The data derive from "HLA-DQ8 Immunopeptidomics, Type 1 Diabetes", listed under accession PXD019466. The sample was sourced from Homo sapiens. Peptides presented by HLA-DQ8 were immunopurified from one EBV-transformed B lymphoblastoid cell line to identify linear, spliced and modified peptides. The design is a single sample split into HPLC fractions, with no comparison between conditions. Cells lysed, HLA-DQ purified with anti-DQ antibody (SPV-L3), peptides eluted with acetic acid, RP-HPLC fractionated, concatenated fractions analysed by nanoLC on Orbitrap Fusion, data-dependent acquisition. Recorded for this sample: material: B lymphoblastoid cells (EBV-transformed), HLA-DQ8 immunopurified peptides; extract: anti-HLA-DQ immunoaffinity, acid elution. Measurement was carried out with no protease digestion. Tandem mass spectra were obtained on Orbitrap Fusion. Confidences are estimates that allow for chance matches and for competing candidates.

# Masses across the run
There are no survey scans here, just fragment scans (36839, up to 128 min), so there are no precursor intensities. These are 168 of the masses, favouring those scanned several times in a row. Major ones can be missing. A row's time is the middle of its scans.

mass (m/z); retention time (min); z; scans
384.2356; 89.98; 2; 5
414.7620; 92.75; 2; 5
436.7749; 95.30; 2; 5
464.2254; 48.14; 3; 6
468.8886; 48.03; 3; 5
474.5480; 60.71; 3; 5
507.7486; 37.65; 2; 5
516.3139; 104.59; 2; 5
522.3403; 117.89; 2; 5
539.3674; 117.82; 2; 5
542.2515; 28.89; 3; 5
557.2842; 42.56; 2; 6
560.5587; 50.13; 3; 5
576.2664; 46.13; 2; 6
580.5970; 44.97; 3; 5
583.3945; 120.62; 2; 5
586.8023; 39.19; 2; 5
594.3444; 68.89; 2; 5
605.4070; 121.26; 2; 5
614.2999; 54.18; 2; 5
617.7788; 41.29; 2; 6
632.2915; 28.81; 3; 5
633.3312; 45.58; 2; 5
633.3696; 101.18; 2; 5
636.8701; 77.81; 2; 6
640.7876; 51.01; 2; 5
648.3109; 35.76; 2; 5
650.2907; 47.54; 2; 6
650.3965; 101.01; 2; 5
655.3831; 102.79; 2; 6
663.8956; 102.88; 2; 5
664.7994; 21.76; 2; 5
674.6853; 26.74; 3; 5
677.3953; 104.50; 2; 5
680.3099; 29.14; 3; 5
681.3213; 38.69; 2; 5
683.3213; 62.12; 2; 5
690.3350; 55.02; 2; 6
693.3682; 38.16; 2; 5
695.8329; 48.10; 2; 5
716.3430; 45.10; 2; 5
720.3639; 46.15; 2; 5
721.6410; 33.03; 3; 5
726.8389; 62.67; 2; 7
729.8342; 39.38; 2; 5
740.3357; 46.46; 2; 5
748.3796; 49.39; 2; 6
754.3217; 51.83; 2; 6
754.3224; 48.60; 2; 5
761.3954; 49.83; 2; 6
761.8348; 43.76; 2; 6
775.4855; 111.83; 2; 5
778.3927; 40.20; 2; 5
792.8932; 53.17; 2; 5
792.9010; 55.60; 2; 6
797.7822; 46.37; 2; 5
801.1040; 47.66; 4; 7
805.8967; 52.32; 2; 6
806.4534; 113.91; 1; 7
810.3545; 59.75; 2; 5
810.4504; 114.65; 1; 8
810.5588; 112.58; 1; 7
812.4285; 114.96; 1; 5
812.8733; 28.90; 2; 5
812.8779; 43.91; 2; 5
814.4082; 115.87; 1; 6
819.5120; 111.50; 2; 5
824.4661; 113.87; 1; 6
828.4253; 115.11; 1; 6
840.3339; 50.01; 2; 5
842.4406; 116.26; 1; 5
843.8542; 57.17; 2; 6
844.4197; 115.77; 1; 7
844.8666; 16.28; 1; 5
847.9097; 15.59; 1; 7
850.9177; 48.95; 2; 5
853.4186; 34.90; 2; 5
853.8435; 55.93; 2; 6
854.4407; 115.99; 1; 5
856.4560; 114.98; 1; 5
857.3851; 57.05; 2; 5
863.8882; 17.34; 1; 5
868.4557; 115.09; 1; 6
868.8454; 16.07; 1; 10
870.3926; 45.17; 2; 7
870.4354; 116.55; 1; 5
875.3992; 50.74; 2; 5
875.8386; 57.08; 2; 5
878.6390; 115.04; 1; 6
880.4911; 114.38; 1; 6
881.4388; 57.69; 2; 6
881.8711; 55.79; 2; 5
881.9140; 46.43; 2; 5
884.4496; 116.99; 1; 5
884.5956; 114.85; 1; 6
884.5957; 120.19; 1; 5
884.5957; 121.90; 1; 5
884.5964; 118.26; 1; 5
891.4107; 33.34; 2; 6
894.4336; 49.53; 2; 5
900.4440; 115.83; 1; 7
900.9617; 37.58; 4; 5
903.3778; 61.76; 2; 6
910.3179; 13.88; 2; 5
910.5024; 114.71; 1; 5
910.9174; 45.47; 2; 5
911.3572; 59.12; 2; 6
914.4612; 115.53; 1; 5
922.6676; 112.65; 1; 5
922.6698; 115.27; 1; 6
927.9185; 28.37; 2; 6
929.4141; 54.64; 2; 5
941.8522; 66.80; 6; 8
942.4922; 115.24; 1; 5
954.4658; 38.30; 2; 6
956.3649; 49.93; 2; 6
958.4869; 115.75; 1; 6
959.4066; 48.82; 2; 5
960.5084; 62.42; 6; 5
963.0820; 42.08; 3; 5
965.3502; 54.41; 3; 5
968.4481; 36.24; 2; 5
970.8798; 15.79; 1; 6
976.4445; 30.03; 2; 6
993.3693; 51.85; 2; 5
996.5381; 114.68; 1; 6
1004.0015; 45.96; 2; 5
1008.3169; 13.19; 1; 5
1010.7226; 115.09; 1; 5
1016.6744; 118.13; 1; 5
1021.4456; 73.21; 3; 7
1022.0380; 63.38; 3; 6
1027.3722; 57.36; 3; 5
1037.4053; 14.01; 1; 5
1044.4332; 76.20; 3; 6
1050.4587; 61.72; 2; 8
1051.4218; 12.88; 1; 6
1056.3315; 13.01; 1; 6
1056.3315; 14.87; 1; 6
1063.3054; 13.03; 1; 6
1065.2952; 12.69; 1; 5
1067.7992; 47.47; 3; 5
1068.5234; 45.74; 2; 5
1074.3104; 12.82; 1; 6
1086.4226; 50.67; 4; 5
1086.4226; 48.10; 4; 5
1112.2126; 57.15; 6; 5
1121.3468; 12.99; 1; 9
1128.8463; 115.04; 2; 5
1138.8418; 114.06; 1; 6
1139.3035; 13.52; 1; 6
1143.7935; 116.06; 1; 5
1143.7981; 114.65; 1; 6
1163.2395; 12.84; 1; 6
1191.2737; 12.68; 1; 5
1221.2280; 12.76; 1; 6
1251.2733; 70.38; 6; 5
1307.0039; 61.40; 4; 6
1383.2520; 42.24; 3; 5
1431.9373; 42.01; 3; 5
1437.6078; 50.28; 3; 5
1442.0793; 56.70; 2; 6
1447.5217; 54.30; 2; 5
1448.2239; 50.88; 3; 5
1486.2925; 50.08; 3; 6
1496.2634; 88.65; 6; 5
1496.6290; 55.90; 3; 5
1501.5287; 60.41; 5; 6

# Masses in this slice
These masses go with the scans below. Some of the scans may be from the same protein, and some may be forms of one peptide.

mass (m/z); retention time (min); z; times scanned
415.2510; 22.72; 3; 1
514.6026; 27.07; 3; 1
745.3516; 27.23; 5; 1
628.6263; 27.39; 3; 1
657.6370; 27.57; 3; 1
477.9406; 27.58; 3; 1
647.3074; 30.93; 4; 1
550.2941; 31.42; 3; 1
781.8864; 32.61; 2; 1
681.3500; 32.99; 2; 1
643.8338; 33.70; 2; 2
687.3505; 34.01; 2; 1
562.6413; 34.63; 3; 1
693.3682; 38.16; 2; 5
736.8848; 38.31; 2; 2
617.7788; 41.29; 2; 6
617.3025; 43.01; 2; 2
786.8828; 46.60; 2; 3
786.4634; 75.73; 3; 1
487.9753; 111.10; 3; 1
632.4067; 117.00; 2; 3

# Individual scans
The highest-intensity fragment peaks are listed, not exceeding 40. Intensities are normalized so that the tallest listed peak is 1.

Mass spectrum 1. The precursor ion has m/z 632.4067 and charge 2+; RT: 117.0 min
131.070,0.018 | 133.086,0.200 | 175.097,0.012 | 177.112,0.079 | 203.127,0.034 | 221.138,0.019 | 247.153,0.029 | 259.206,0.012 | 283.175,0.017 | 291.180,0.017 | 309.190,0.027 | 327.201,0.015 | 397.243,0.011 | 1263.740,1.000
Proposed peptides: unassigned

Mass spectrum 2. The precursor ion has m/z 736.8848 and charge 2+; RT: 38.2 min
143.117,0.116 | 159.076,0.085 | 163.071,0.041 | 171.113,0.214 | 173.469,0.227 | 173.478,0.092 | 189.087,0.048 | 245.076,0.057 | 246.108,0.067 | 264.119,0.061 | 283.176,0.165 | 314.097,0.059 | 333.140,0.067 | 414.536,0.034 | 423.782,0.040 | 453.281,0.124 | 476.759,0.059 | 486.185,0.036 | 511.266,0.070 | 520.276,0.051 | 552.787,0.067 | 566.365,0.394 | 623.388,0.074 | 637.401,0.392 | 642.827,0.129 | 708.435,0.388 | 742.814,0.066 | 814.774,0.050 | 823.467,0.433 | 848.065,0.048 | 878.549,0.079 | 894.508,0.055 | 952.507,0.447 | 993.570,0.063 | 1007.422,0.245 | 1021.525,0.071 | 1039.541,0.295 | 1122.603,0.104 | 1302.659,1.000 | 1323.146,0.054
Proposed peptides:
1. VAPGKGILAADESTGS: 99%
Ions assigned:
y2+: 163.071
y3+: 264.119
y14+: 1302.659
b2+: 171.113
b5+: 453.281
b7+: 623.388
b10+: 878.549
b11+: 993.570
b12+: 1122.603
y3-H2O+: 246.108
y4-H2O+: 333.140
y14-H2O++: 642.827
a2+: 143.117
internal PGK: 283.176
internal PGKGIL: 566.365

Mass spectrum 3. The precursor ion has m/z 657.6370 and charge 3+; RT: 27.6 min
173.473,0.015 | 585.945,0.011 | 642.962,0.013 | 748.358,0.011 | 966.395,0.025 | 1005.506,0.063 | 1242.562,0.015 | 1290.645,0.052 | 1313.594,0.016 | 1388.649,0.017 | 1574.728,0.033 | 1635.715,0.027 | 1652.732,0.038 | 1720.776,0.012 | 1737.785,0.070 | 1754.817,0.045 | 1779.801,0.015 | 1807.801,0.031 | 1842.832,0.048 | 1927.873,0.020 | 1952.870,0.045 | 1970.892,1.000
Proposed peptides:
1. SEYWDRETRSARDTAQ: 90%
Ions assigned:
y7+: 748.358
y9+: 1005.506
y11+: 1290.645
y14+: 1754.817
b7+: 966.395
b13+: 1652.732
y12-NH3+: 1388.649
y13-NH3+: 1574.728
y14-NH3+: 1737.785
b13-NH3+: 1635.715
b15-NH3+: 1807.801
precursor+: 1970.892

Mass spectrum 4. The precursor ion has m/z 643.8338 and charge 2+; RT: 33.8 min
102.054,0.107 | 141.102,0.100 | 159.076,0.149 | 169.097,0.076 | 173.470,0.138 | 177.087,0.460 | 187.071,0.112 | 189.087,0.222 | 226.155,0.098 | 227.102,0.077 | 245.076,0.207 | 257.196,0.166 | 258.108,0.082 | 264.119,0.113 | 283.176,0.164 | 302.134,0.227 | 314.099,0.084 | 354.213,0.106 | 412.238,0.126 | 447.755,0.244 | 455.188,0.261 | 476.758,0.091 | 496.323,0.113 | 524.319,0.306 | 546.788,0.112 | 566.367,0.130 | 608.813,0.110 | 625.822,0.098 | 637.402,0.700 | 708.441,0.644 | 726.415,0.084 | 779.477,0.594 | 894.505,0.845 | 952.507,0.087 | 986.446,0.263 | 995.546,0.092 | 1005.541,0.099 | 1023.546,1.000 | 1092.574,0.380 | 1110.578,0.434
Proposed peptides:
1. APGKGILAADESTG: 99%
Ions assigned:
y2+: 177.087
y3+: 264.119
b2+: 169.097
b4+: 354.213
b6+: 524.319
b7+: 637.402
b8+: 708.441
b9+: 779.477
b10+: 894.505
b10++: 447.755
b11+: 1023.546
b12+: 1110.578
y2-H2O+: 159.076
b11-H2O+: 1005.541
b12-H2O+: 1092.574
b12-H2O++: 546.788
a2+: 141.102
a6+: 496.323
a11+: 995.546
internal AD: 187.071
internal ST: 189.087
internal DE: 245.076
internal AAD: 258.108
internal PGK: 283.176
internal PGKGIL: 566.367
imm(E): 102.054

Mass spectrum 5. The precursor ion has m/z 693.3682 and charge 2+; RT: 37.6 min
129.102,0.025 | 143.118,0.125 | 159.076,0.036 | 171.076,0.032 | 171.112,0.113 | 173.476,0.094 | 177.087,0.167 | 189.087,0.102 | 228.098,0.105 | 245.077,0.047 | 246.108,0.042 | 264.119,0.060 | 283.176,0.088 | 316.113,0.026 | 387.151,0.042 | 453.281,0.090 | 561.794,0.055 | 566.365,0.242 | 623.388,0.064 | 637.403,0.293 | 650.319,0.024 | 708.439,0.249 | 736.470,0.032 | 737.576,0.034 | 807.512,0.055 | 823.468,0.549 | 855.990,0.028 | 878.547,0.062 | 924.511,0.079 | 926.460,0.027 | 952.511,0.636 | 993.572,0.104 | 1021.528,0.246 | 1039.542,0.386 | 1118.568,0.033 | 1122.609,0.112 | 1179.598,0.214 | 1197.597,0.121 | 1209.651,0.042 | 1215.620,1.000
Compared with scan 2, the neutral mass is about 87.03 Da lighter. The peaks in common include scan 2's b2+, b5+, b7+, b10+, b11+ and b12+. Shifted by that mass: that scan's y3+ to 177.087 (y2+ here), y14+ to 1215.620 (y13+ here).
Proposed peptides:
1. VAPGKGILAADESTG: 98%
Ions assigned:
y2+: 177.087
y3+: 264.119
y12+: 1118.568
y13+: 1215.620
b2+: 171.112
b5+: 453.281
b7+: 623.388
b8+: 736.470
b9+: 807.512
b10+: 878.547
b11+: 993.572
b12+: 1122.609
b13+: 1209.651
y2-H2O+: 159.076
y3-H2O+: 246.108
a2+: 143.118
internal PGK: 283.176
internal ADE: 316.113
internal AADE: 387.151
internal PGKGIL: 566.365

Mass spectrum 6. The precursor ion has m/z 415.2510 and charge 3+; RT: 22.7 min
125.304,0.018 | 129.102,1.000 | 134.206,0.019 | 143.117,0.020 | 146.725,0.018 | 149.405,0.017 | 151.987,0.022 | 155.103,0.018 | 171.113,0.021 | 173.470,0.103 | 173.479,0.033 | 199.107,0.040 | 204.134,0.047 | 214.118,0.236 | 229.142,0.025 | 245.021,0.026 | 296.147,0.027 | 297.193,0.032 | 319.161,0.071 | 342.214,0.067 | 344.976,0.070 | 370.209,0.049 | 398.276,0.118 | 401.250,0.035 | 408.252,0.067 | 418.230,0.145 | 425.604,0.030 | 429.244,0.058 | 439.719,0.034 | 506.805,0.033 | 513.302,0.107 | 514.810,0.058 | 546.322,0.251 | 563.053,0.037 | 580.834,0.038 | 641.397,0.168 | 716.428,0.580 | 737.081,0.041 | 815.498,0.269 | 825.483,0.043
Proposed peptides:
1. SKGGVVGIKVDKG: 99%
Ions assigned:
y2+: 204.134
y3+: 319.161
y4+: 418.230
y5+: 546.322
y7+: 716.428
y8+: 815.498
y8++: 408.252
y11++: 514.810
b5+: 429.244
y6-H2O+: 641.397
b2-NH3+: 199.107
a5+: 401.250
internal GI-CO: 143.117
internal GI: 171.113
internal GGV: 214.118
internal KGGV: 342.214
internal VGIK: 398.276

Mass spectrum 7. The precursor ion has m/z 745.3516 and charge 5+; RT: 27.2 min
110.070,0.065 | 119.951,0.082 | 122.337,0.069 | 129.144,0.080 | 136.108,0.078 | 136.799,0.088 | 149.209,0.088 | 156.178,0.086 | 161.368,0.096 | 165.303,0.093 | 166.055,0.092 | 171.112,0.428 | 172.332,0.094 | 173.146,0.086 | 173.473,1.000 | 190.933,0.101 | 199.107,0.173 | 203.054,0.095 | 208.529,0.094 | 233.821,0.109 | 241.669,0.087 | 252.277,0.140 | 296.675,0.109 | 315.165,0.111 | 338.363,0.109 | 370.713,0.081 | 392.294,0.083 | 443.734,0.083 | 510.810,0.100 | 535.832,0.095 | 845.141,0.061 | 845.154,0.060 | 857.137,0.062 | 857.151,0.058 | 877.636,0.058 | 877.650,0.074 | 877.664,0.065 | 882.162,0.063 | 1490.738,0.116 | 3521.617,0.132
Proposed peptides: no reliable match

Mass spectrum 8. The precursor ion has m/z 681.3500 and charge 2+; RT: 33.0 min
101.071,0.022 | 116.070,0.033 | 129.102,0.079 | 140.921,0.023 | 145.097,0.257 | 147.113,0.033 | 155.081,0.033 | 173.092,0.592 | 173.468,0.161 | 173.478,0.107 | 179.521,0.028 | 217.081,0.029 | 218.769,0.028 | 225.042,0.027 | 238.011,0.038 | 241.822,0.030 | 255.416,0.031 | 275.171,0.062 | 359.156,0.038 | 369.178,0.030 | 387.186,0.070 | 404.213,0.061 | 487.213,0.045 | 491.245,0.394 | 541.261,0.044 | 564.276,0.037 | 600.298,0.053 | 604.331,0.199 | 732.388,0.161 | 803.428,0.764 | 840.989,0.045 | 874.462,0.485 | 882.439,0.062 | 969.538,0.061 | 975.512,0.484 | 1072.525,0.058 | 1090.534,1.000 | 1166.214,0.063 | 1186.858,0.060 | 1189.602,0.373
Proposed peptides:
1. TAVDTAAQISEQK: 99%
Ions assigned:
y1+: 147.113
y2+: 275.171
y3+: 404.213
y4+: 491.245
y5+: 604.331
y6+: 732.388
y7+: 803.428
y8+: 874.462
y9+: 975.512
y10+: 1090.534
y11+: 1189.602
b2+: 173.092
b4+: 387.186
y1-H2O+: 129.102
y10-H2O+: 1072.525
b2-H2O+: 155.081
b4-H2O+: 369.178
b6-H2O+: 541.261
a2+: 145.097
internal DT: 217.081
internal DTAA: 359.156
imm(Q): 101.071

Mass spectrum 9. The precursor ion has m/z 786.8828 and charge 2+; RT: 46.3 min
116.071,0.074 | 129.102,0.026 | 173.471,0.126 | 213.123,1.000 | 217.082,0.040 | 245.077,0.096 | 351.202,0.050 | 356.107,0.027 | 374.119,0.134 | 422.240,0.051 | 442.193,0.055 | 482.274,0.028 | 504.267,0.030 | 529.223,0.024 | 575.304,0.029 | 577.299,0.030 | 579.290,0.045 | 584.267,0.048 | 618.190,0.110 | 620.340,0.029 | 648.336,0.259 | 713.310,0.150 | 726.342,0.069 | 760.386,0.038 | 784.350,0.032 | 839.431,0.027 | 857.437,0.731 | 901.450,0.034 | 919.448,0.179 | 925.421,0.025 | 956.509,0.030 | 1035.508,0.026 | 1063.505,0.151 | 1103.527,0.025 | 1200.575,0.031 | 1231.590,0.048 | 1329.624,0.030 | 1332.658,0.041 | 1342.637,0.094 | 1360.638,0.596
Proposed peptides:
1. APEPGPVPSSPSQEPP: 90%
Ions assigned:
y1+: 116.071
y2+: 213.123
y9+: 925.421
b7+: 648.336
b10+: 919.448
b12+: 1103.527
b13+: 1231.590
b14+: 1360.638
b10-H2O+: 901.450
b14-H2O+: 1342.637
a7+: 620.340
internal PGPV: 351.202
internal PSQE: 442.193
internal PEPGPV: 577.299
internal PSSPSQ: 584.267
Probably co-isolated: DEEEDVPGQAKDEL [z=2] - b2+ 245.077, b3+ 374.119, y4+ 504.267, y5+ 575.304, b5+ 618.190, y7+ 760.386, y8+ 857.437, y9+ 956.509, y11+ 1200.575

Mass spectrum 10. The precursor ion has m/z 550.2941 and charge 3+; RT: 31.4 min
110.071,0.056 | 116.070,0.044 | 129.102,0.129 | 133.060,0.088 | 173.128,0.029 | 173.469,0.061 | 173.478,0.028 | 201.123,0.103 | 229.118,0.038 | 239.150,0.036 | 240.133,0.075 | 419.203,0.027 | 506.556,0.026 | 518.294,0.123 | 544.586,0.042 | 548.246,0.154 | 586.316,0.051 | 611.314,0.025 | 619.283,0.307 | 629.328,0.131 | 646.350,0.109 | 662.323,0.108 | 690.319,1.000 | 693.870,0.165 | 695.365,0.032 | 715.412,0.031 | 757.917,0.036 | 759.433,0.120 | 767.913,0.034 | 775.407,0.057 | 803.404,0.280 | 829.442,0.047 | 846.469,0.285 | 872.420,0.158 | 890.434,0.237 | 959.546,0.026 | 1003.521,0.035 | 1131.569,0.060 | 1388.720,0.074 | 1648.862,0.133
Proposed peptides:
1. RFDEAALSIQKEKN: 99%
Ions assigned:
y1+: 133.060
y4+: 518.294
y5+: 646.350
y6+: 759.433
y7+: 846.469
y8+: 959.546
b3+: 419.203
b4+: 548.246
b5+: 619.283
b6+: 690.319
b7+: 803.404
b8+: 890.434
b9+: 1003.521
b10+: 1131.569
b12+: 1388.720
y5-NH3+: 629.328
y7-NH3+: 829.442
b8-H2O+: 872.420
a6+: 662.323
a7+: 775.407
precursor+: 1648.862
internal LS-CO: 173.128
internal LS: 201.123

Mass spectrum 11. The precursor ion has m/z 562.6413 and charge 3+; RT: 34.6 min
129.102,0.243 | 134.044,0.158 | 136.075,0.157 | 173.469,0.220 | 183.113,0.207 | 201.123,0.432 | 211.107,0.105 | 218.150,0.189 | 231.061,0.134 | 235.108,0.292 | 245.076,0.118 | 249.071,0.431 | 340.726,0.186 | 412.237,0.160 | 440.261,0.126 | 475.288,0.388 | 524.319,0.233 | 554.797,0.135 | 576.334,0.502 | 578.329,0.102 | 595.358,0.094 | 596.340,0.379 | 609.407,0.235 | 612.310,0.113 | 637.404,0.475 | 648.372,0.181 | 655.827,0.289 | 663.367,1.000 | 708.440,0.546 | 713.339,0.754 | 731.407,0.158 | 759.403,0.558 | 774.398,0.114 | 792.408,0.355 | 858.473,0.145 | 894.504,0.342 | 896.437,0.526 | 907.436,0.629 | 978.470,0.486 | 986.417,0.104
Compared with scan 4, the neutral mass is about 399.25 Da heavier. Recurring here: that scan's b6+, b7+, b8+ and b10+. Moved by the same mass: scan 4's y2+ to 576.334 (y6+ here), y3+ to 663.367 (y7+ here).
Proposed peptides:
1. APGKGILAADESTGSIAK: 99%
Ions assigned:
y2+: 218.150
y5+: 475.288
y6+: 576.334
y7+: 663.367
y8+: 792.408
y9+: 907.436
y10+: 978.470
b6+: 524.319
b7+: 637.404
b8+: 708.440
b10+: 894.504
y1-H2O+: 129.102
y2-NH3+: 201.123
y8-H2O+: 774.398
a7+: 609.407
internal DE: 245.076

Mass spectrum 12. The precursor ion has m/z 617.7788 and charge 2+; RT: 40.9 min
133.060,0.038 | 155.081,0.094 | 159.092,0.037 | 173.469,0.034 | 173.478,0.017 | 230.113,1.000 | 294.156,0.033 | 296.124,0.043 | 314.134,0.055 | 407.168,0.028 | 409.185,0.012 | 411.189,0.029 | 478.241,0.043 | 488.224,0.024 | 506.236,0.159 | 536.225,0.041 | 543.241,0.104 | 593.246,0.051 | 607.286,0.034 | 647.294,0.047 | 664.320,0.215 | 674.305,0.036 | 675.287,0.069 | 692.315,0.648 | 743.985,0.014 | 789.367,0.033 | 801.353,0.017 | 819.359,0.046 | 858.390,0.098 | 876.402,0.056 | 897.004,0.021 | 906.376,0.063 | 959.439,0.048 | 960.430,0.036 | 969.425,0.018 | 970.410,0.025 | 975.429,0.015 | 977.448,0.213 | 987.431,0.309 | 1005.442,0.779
Proposed peptides:
1. WPDHGVPSEPGG: 99%
Ions assigned:
y2+: 133.060
y3+: 230.113
y6+: 543.241
b4+: 536.225
b5+: 593.246
b6+: 692.315
b7+: 789.367
b8+: 876.402
b9+: 1005.442
b6-H2O+: 674.305
b8-H2O+: 858.390
b9-H2O+: 987.431
a6+: 664.320
a9+: 977.448
internal PG: 155.081
internal HGV: 294.156
internal PSE-H2O: 296.124
internal PSE: 314.134
internal PDHG: 407.168
internal DHGV: 409.185
internal PSEP: 411.189
internal PDHGV: 506.236
imm(W): 159.092

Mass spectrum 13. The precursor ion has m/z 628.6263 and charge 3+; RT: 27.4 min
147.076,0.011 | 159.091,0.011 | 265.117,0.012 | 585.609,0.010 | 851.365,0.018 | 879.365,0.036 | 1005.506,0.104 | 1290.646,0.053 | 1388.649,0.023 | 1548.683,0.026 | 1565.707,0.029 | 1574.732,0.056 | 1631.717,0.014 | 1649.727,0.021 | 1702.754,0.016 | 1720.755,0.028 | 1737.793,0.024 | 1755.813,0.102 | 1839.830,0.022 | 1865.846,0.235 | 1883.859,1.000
Relative to scan 3, the neutral mass is about 87.03 Da lighter. The peaks in common include scan 3's y9+ and y11+. Shifted by that mass: that scan's b7+ to 879.365 (b6+ here), b13+ to 1565.707 (b12+ here).
Proposed peptides:
1. EYWDRETRSARDTAQ: 90%
Ions assigned:
y1+: 147.076
y9+: 1005.506
y11+: 1290.646
y14+++: 585.609
b6+: 879.365
b12+: 1565.707
b14+: 1737.793
y12-NH3+: 1388.649
y13-NH3+: 1574.732
b12-NH3+: 1548.683
b13-NH3+: 1649.727
b14-NH3+: 1720.755
a2+: 265.117
a6+: 851.365
precursor+: 1883.859
imm(W): 159.091

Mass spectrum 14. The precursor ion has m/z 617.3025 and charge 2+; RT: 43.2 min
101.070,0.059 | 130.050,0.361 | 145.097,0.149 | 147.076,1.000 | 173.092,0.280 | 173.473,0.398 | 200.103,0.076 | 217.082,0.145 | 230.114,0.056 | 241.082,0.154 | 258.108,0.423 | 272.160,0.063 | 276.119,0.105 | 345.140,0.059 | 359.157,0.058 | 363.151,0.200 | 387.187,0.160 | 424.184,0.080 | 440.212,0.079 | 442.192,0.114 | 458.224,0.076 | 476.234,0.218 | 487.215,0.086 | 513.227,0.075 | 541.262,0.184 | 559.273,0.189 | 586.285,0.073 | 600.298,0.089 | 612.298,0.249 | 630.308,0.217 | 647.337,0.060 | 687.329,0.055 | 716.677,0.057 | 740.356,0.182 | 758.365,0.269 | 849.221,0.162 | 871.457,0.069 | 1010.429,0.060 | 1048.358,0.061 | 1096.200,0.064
Compared with scan 8, this peptide measures about 128.10 Da lighter. Shared peaks include scan 8's b2+ and b4+. Shifted by that mass: scan 8's y2+ to 147.076 (y1+ here), y3+ to 276.119 (y2+ here), y4+ to 363.151 (y3+ here), y5+ to 476.234 (y4+ here).
Proposed peptides:
1. TAVDTAAQISEQ: 98%
Ions assigned:
y1+: 147.076
y2+: 276.119
y3+: 363.151
y4+: 476.234
b2+: 173.092
b3+: 272.160
b4+: 387.187
b6+: 559.273
b7+: 630.308
b8+: 758.365
b9+: 871.457
y1-NH3+: 130.050
y2-H2O+: 258.108
y3-H2O+: 345.140
y4-H2O+: 458.224
y5-H2O+: 586.285
b6-H2O+: 541.262
b7-H2O+: 612.298
b8-H2O+: 740.356
a2+: 145.097
internal AQ: 200.103
internal DT: 217.082
internal DTAA: 359.157
imm(Q): 101.070

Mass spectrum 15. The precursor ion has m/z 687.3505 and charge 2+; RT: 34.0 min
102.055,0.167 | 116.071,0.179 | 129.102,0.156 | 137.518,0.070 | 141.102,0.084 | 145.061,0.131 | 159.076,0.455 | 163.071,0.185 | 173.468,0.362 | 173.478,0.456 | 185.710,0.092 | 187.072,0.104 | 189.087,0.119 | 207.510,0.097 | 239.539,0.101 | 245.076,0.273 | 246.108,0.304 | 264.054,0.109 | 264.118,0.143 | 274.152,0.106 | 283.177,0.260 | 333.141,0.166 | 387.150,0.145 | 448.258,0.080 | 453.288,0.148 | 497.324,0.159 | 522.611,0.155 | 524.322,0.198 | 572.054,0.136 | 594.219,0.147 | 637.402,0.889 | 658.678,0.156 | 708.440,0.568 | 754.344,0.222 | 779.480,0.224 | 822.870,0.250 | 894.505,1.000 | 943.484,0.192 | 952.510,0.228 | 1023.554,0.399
Against scan 4, this peptide measures about 87.03 Da heavier. The peaks in common include that scan's b6+, b7+, b8+, b9+, b10+ and b11+. Shifted by that mass: scan 4's y2+ to 264.118 (y3+ here).
Proposed peptides:
1. APGKGILAADESTGS: 99%
Ions assigned:
y2+: 163.071
y3+: 264.118
b6+: 524.322
b7+: 637.402
b8+: 708.440
b9+: 779.480
b10+: 894.505
b11+: 1023.554
y2-H2O+: 145.061
y3-H2O+: 246.108
y4-H2O+: 333.141
a2+: 141.102
internal TG: 159.076
internal AD: 187.072
internal ST: 189.087
internal DE: 245.076
internal PGK: 283.177
internal AADE: 387.150
imm(E): 102.055

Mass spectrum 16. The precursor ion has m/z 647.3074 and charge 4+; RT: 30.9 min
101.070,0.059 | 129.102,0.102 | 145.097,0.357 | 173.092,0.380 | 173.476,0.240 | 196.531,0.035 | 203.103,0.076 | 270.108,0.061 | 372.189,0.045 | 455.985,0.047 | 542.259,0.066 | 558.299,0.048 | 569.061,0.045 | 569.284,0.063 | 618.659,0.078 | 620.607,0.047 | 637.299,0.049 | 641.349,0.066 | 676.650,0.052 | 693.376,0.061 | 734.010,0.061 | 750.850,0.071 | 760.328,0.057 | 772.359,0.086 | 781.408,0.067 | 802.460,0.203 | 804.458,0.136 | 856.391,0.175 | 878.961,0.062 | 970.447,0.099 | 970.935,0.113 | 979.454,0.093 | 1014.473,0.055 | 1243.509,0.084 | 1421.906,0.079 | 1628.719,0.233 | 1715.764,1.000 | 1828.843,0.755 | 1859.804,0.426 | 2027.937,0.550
Relative to scan 8, this peptide measures about 1224.52 Da heavier. The peaks in common include scan 8's b2+. Moved by the same mass: scan 8's y3+ to 1628.719 (y14+ here), y4+ to 1715.764 (y15+ here), y5+ to 1828.843 (y16+ here), y7+ to 2027.937 (y18+ here).
Proposed peptides:
1. TAVDTAAQISEQKSNDASEAEHQR: 90%
Ions assigned:
y4+: 569.284
y7+: 856.391
y14+: 1628.719
y15+: 1715.764
y16+: 1828.843
y18+: 2027.937
y18++: 1014.473
y18+++: 676.650
y20+++: 734.010
y21+++: 772.359
b2+: 173.092
y17-NH3++: 970.447
a2+: 145.097
internal TAAQ: 372.189
imm(Q): 101.070

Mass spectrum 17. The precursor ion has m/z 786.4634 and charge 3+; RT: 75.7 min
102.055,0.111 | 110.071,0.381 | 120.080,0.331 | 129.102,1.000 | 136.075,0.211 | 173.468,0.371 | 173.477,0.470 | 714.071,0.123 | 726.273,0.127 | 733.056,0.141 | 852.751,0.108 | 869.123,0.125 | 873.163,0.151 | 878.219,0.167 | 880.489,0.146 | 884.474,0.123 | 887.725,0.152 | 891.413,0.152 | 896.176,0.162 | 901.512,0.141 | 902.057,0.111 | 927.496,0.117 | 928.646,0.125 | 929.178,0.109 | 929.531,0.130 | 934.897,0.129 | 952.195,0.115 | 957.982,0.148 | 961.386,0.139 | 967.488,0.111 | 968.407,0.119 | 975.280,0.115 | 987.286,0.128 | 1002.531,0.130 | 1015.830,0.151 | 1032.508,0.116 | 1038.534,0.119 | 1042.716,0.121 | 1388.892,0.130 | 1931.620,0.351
Proposed peptides: unknown

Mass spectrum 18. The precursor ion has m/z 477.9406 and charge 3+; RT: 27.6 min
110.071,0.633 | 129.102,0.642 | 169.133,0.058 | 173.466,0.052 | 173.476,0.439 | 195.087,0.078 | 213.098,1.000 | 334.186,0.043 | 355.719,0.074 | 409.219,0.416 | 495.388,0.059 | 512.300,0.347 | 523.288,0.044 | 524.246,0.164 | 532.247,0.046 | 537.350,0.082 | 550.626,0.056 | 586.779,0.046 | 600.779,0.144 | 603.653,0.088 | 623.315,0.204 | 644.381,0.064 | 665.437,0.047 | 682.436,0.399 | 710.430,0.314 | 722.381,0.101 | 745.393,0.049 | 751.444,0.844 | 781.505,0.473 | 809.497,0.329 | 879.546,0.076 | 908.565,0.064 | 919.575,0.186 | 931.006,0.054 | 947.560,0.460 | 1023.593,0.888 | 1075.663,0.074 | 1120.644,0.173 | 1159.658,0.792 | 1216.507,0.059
Proposed peptides:
1. GSKPRAIVVDPVHG: 99%
Ions assigned:
y2+: 213.098
y4+: 409.219
y5+: 524.246
y6+: 623.315
y7+: 722.381
y11+: 1159.658
y12++: 644.381
b7+: 710.430
b7++: 355.719
b8+: 809.497
b9+: 908.565
b10+: 1023.593
b10++: 512.300
b11+: 1120.644
y2-H2O+: 195.087
y10-NH3++: 523.288
a7+: 682.436
a8+: 781.505
internal PVH: 334.186
internal PRAIV: 537.350
imm(H): 110.071

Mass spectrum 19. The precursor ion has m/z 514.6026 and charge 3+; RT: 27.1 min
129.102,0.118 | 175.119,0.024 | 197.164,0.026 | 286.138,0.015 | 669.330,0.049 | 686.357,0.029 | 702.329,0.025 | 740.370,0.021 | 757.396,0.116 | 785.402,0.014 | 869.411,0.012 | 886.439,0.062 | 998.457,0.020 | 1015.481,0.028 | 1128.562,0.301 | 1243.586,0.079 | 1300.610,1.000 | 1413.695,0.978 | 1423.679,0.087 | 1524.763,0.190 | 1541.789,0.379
Proposed peptides:
1. KLGDLEEAPERER: 99%
Ions assigned:
y1+: 175.119
y5+: 686.357
y6+: 757.396
y7+: 886.439
y8+: 1015.481
y9+: 1128.562
y10+: 1243.586
y11+: 1300.610
y12+: 1413.695
b7+: 785.402
y5-NH3+: 669.330
y6-NH3+: 740.370
y7-NH3+: 869.411
y8-NH3+: 998.457
precursor+: 1541.789
internal LGD: 286.138

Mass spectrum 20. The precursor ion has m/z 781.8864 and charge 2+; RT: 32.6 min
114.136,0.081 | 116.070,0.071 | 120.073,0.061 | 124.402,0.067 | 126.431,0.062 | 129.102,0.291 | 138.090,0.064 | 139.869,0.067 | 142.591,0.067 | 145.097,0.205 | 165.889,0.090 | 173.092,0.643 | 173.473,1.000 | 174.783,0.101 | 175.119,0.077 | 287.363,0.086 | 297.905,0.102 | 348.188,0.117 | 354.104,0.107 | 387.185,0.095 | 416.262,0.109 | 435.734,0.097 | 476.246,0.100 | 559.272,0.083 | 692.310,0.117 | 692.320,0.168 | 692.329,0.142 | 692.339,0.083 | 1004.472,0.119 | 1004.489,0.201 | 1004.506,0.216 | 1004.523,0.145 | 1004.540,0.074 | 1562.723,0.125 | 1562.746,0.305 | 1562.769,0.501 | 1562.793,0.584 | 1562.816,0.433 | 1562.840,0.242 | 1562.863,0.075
Compared with scan 8, this peptide measures about 201.07 Da heavier. Shared peaks include that scan's b2+ and b4+. Shifted by that mass: that scan's y1+ to 348.188 (y3+ here), y2+ to 476.246 (y4+ here), y4+ to 692.320 (y6+ here), y7+ to 1004.506 (y9+ here).
Proposed peptides:
1. TAVDTAAQISEQKSN: 90%
Ions assigned:
y3+: 348.188
y4+: 476.246
y6+: 692.320
y9+: 1004.506
b2+: 173.092
b4+: 387.185
b6+: 559.272
a2+: 145.097
precursor+: 1562.769

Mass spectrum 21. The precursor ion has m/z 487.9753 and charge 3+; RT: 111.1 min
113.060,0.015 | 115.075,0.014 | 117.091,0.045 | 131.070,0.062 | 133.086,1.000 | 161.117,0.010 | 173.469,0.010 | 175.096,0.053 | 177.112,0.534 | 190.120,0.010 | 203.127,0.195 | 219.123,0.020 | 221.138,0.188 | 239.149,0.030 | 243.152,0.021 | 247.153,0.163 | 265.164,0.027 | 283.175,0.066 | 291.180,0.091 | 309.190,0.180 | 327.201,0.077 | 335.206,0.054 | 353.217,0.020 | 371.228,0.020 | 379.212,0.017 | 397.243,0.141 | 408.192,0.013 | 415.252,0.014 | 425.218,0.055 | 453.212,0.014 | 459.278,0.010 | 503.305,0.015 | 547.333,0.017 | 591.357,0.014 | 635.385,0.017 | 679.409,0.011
Proposed peptides: unidentified

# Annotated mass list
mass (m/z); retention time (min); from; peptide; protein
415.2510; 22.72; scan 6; SKGGVVGIKVDKG; ALDOA
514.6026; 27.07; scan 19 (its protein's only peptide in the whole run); KLGDLEEAPERER; SLC20A1 (rests on one peptide)
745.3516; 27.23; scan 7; not assigned; -
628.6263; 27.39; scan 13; EYWDRETRSARDTAQ; HLA-E
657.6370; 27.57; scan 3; SEYWDRETRSARDTAQ; HLA-E
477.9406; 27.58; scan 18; GSKPRAIVVDPVHG; LDLR
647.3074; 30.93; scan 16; TAVDTAAQISEQKSNDASEAEHQR; HLA-E
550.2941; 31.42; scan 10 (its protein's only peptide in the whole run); RFDEAALSIQKEKN; NAPG (rests on one peptide)
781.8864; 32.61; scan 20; TAVDTAAQISEQKSN; HLA-E
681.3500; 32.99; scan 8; TAVDTAAQISEQK; HLA-E
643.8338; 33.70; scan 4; APGKGILAADESTG; ALDOA
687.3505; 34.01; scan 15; APGKGILAADESTGS; ALDOA
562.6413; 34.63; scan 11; APGKGILAADESTGSIAK; ALDOA
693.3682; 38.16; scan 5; VAPGKGILAADESTG; ALDOA
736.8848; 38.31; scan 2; VAPGKGILAADESTGS; ALDOA
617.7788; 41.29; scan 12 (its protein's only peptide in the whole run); WPDHGVPSEPGG; PTPN6 (rests on one peptide)
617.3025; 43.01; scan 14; TAVDTAAQISEQ; HLA-E
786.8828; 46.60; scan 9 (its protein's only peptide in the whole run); APEPGPVPSSPSQEPP; UBXN1 (rests on one peptide)
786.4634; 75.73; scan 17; not assigned; -
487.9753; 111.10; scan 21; not assigned; -
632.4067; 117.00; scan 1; probably a PEG-type polymer or detergent, in a series 44.026 Da apart in neutral mass; -

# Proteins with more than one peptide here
- Scans 2, 4, 5, 6, 11 and 15: 6 peptides of Fructose-bisphosphate aldolase A (ALDOA, P04075). These scans cover residues 24-42 and 100-112 of its 364 residues.
- Scans 3, 8, 13, 14, 16 and 20: 6 peptides of HLA class I histocompatibility antigen, alpha chain E (HLA-E, P13747). These scans cover residues 78-93 and 155-178 of its 358 residues.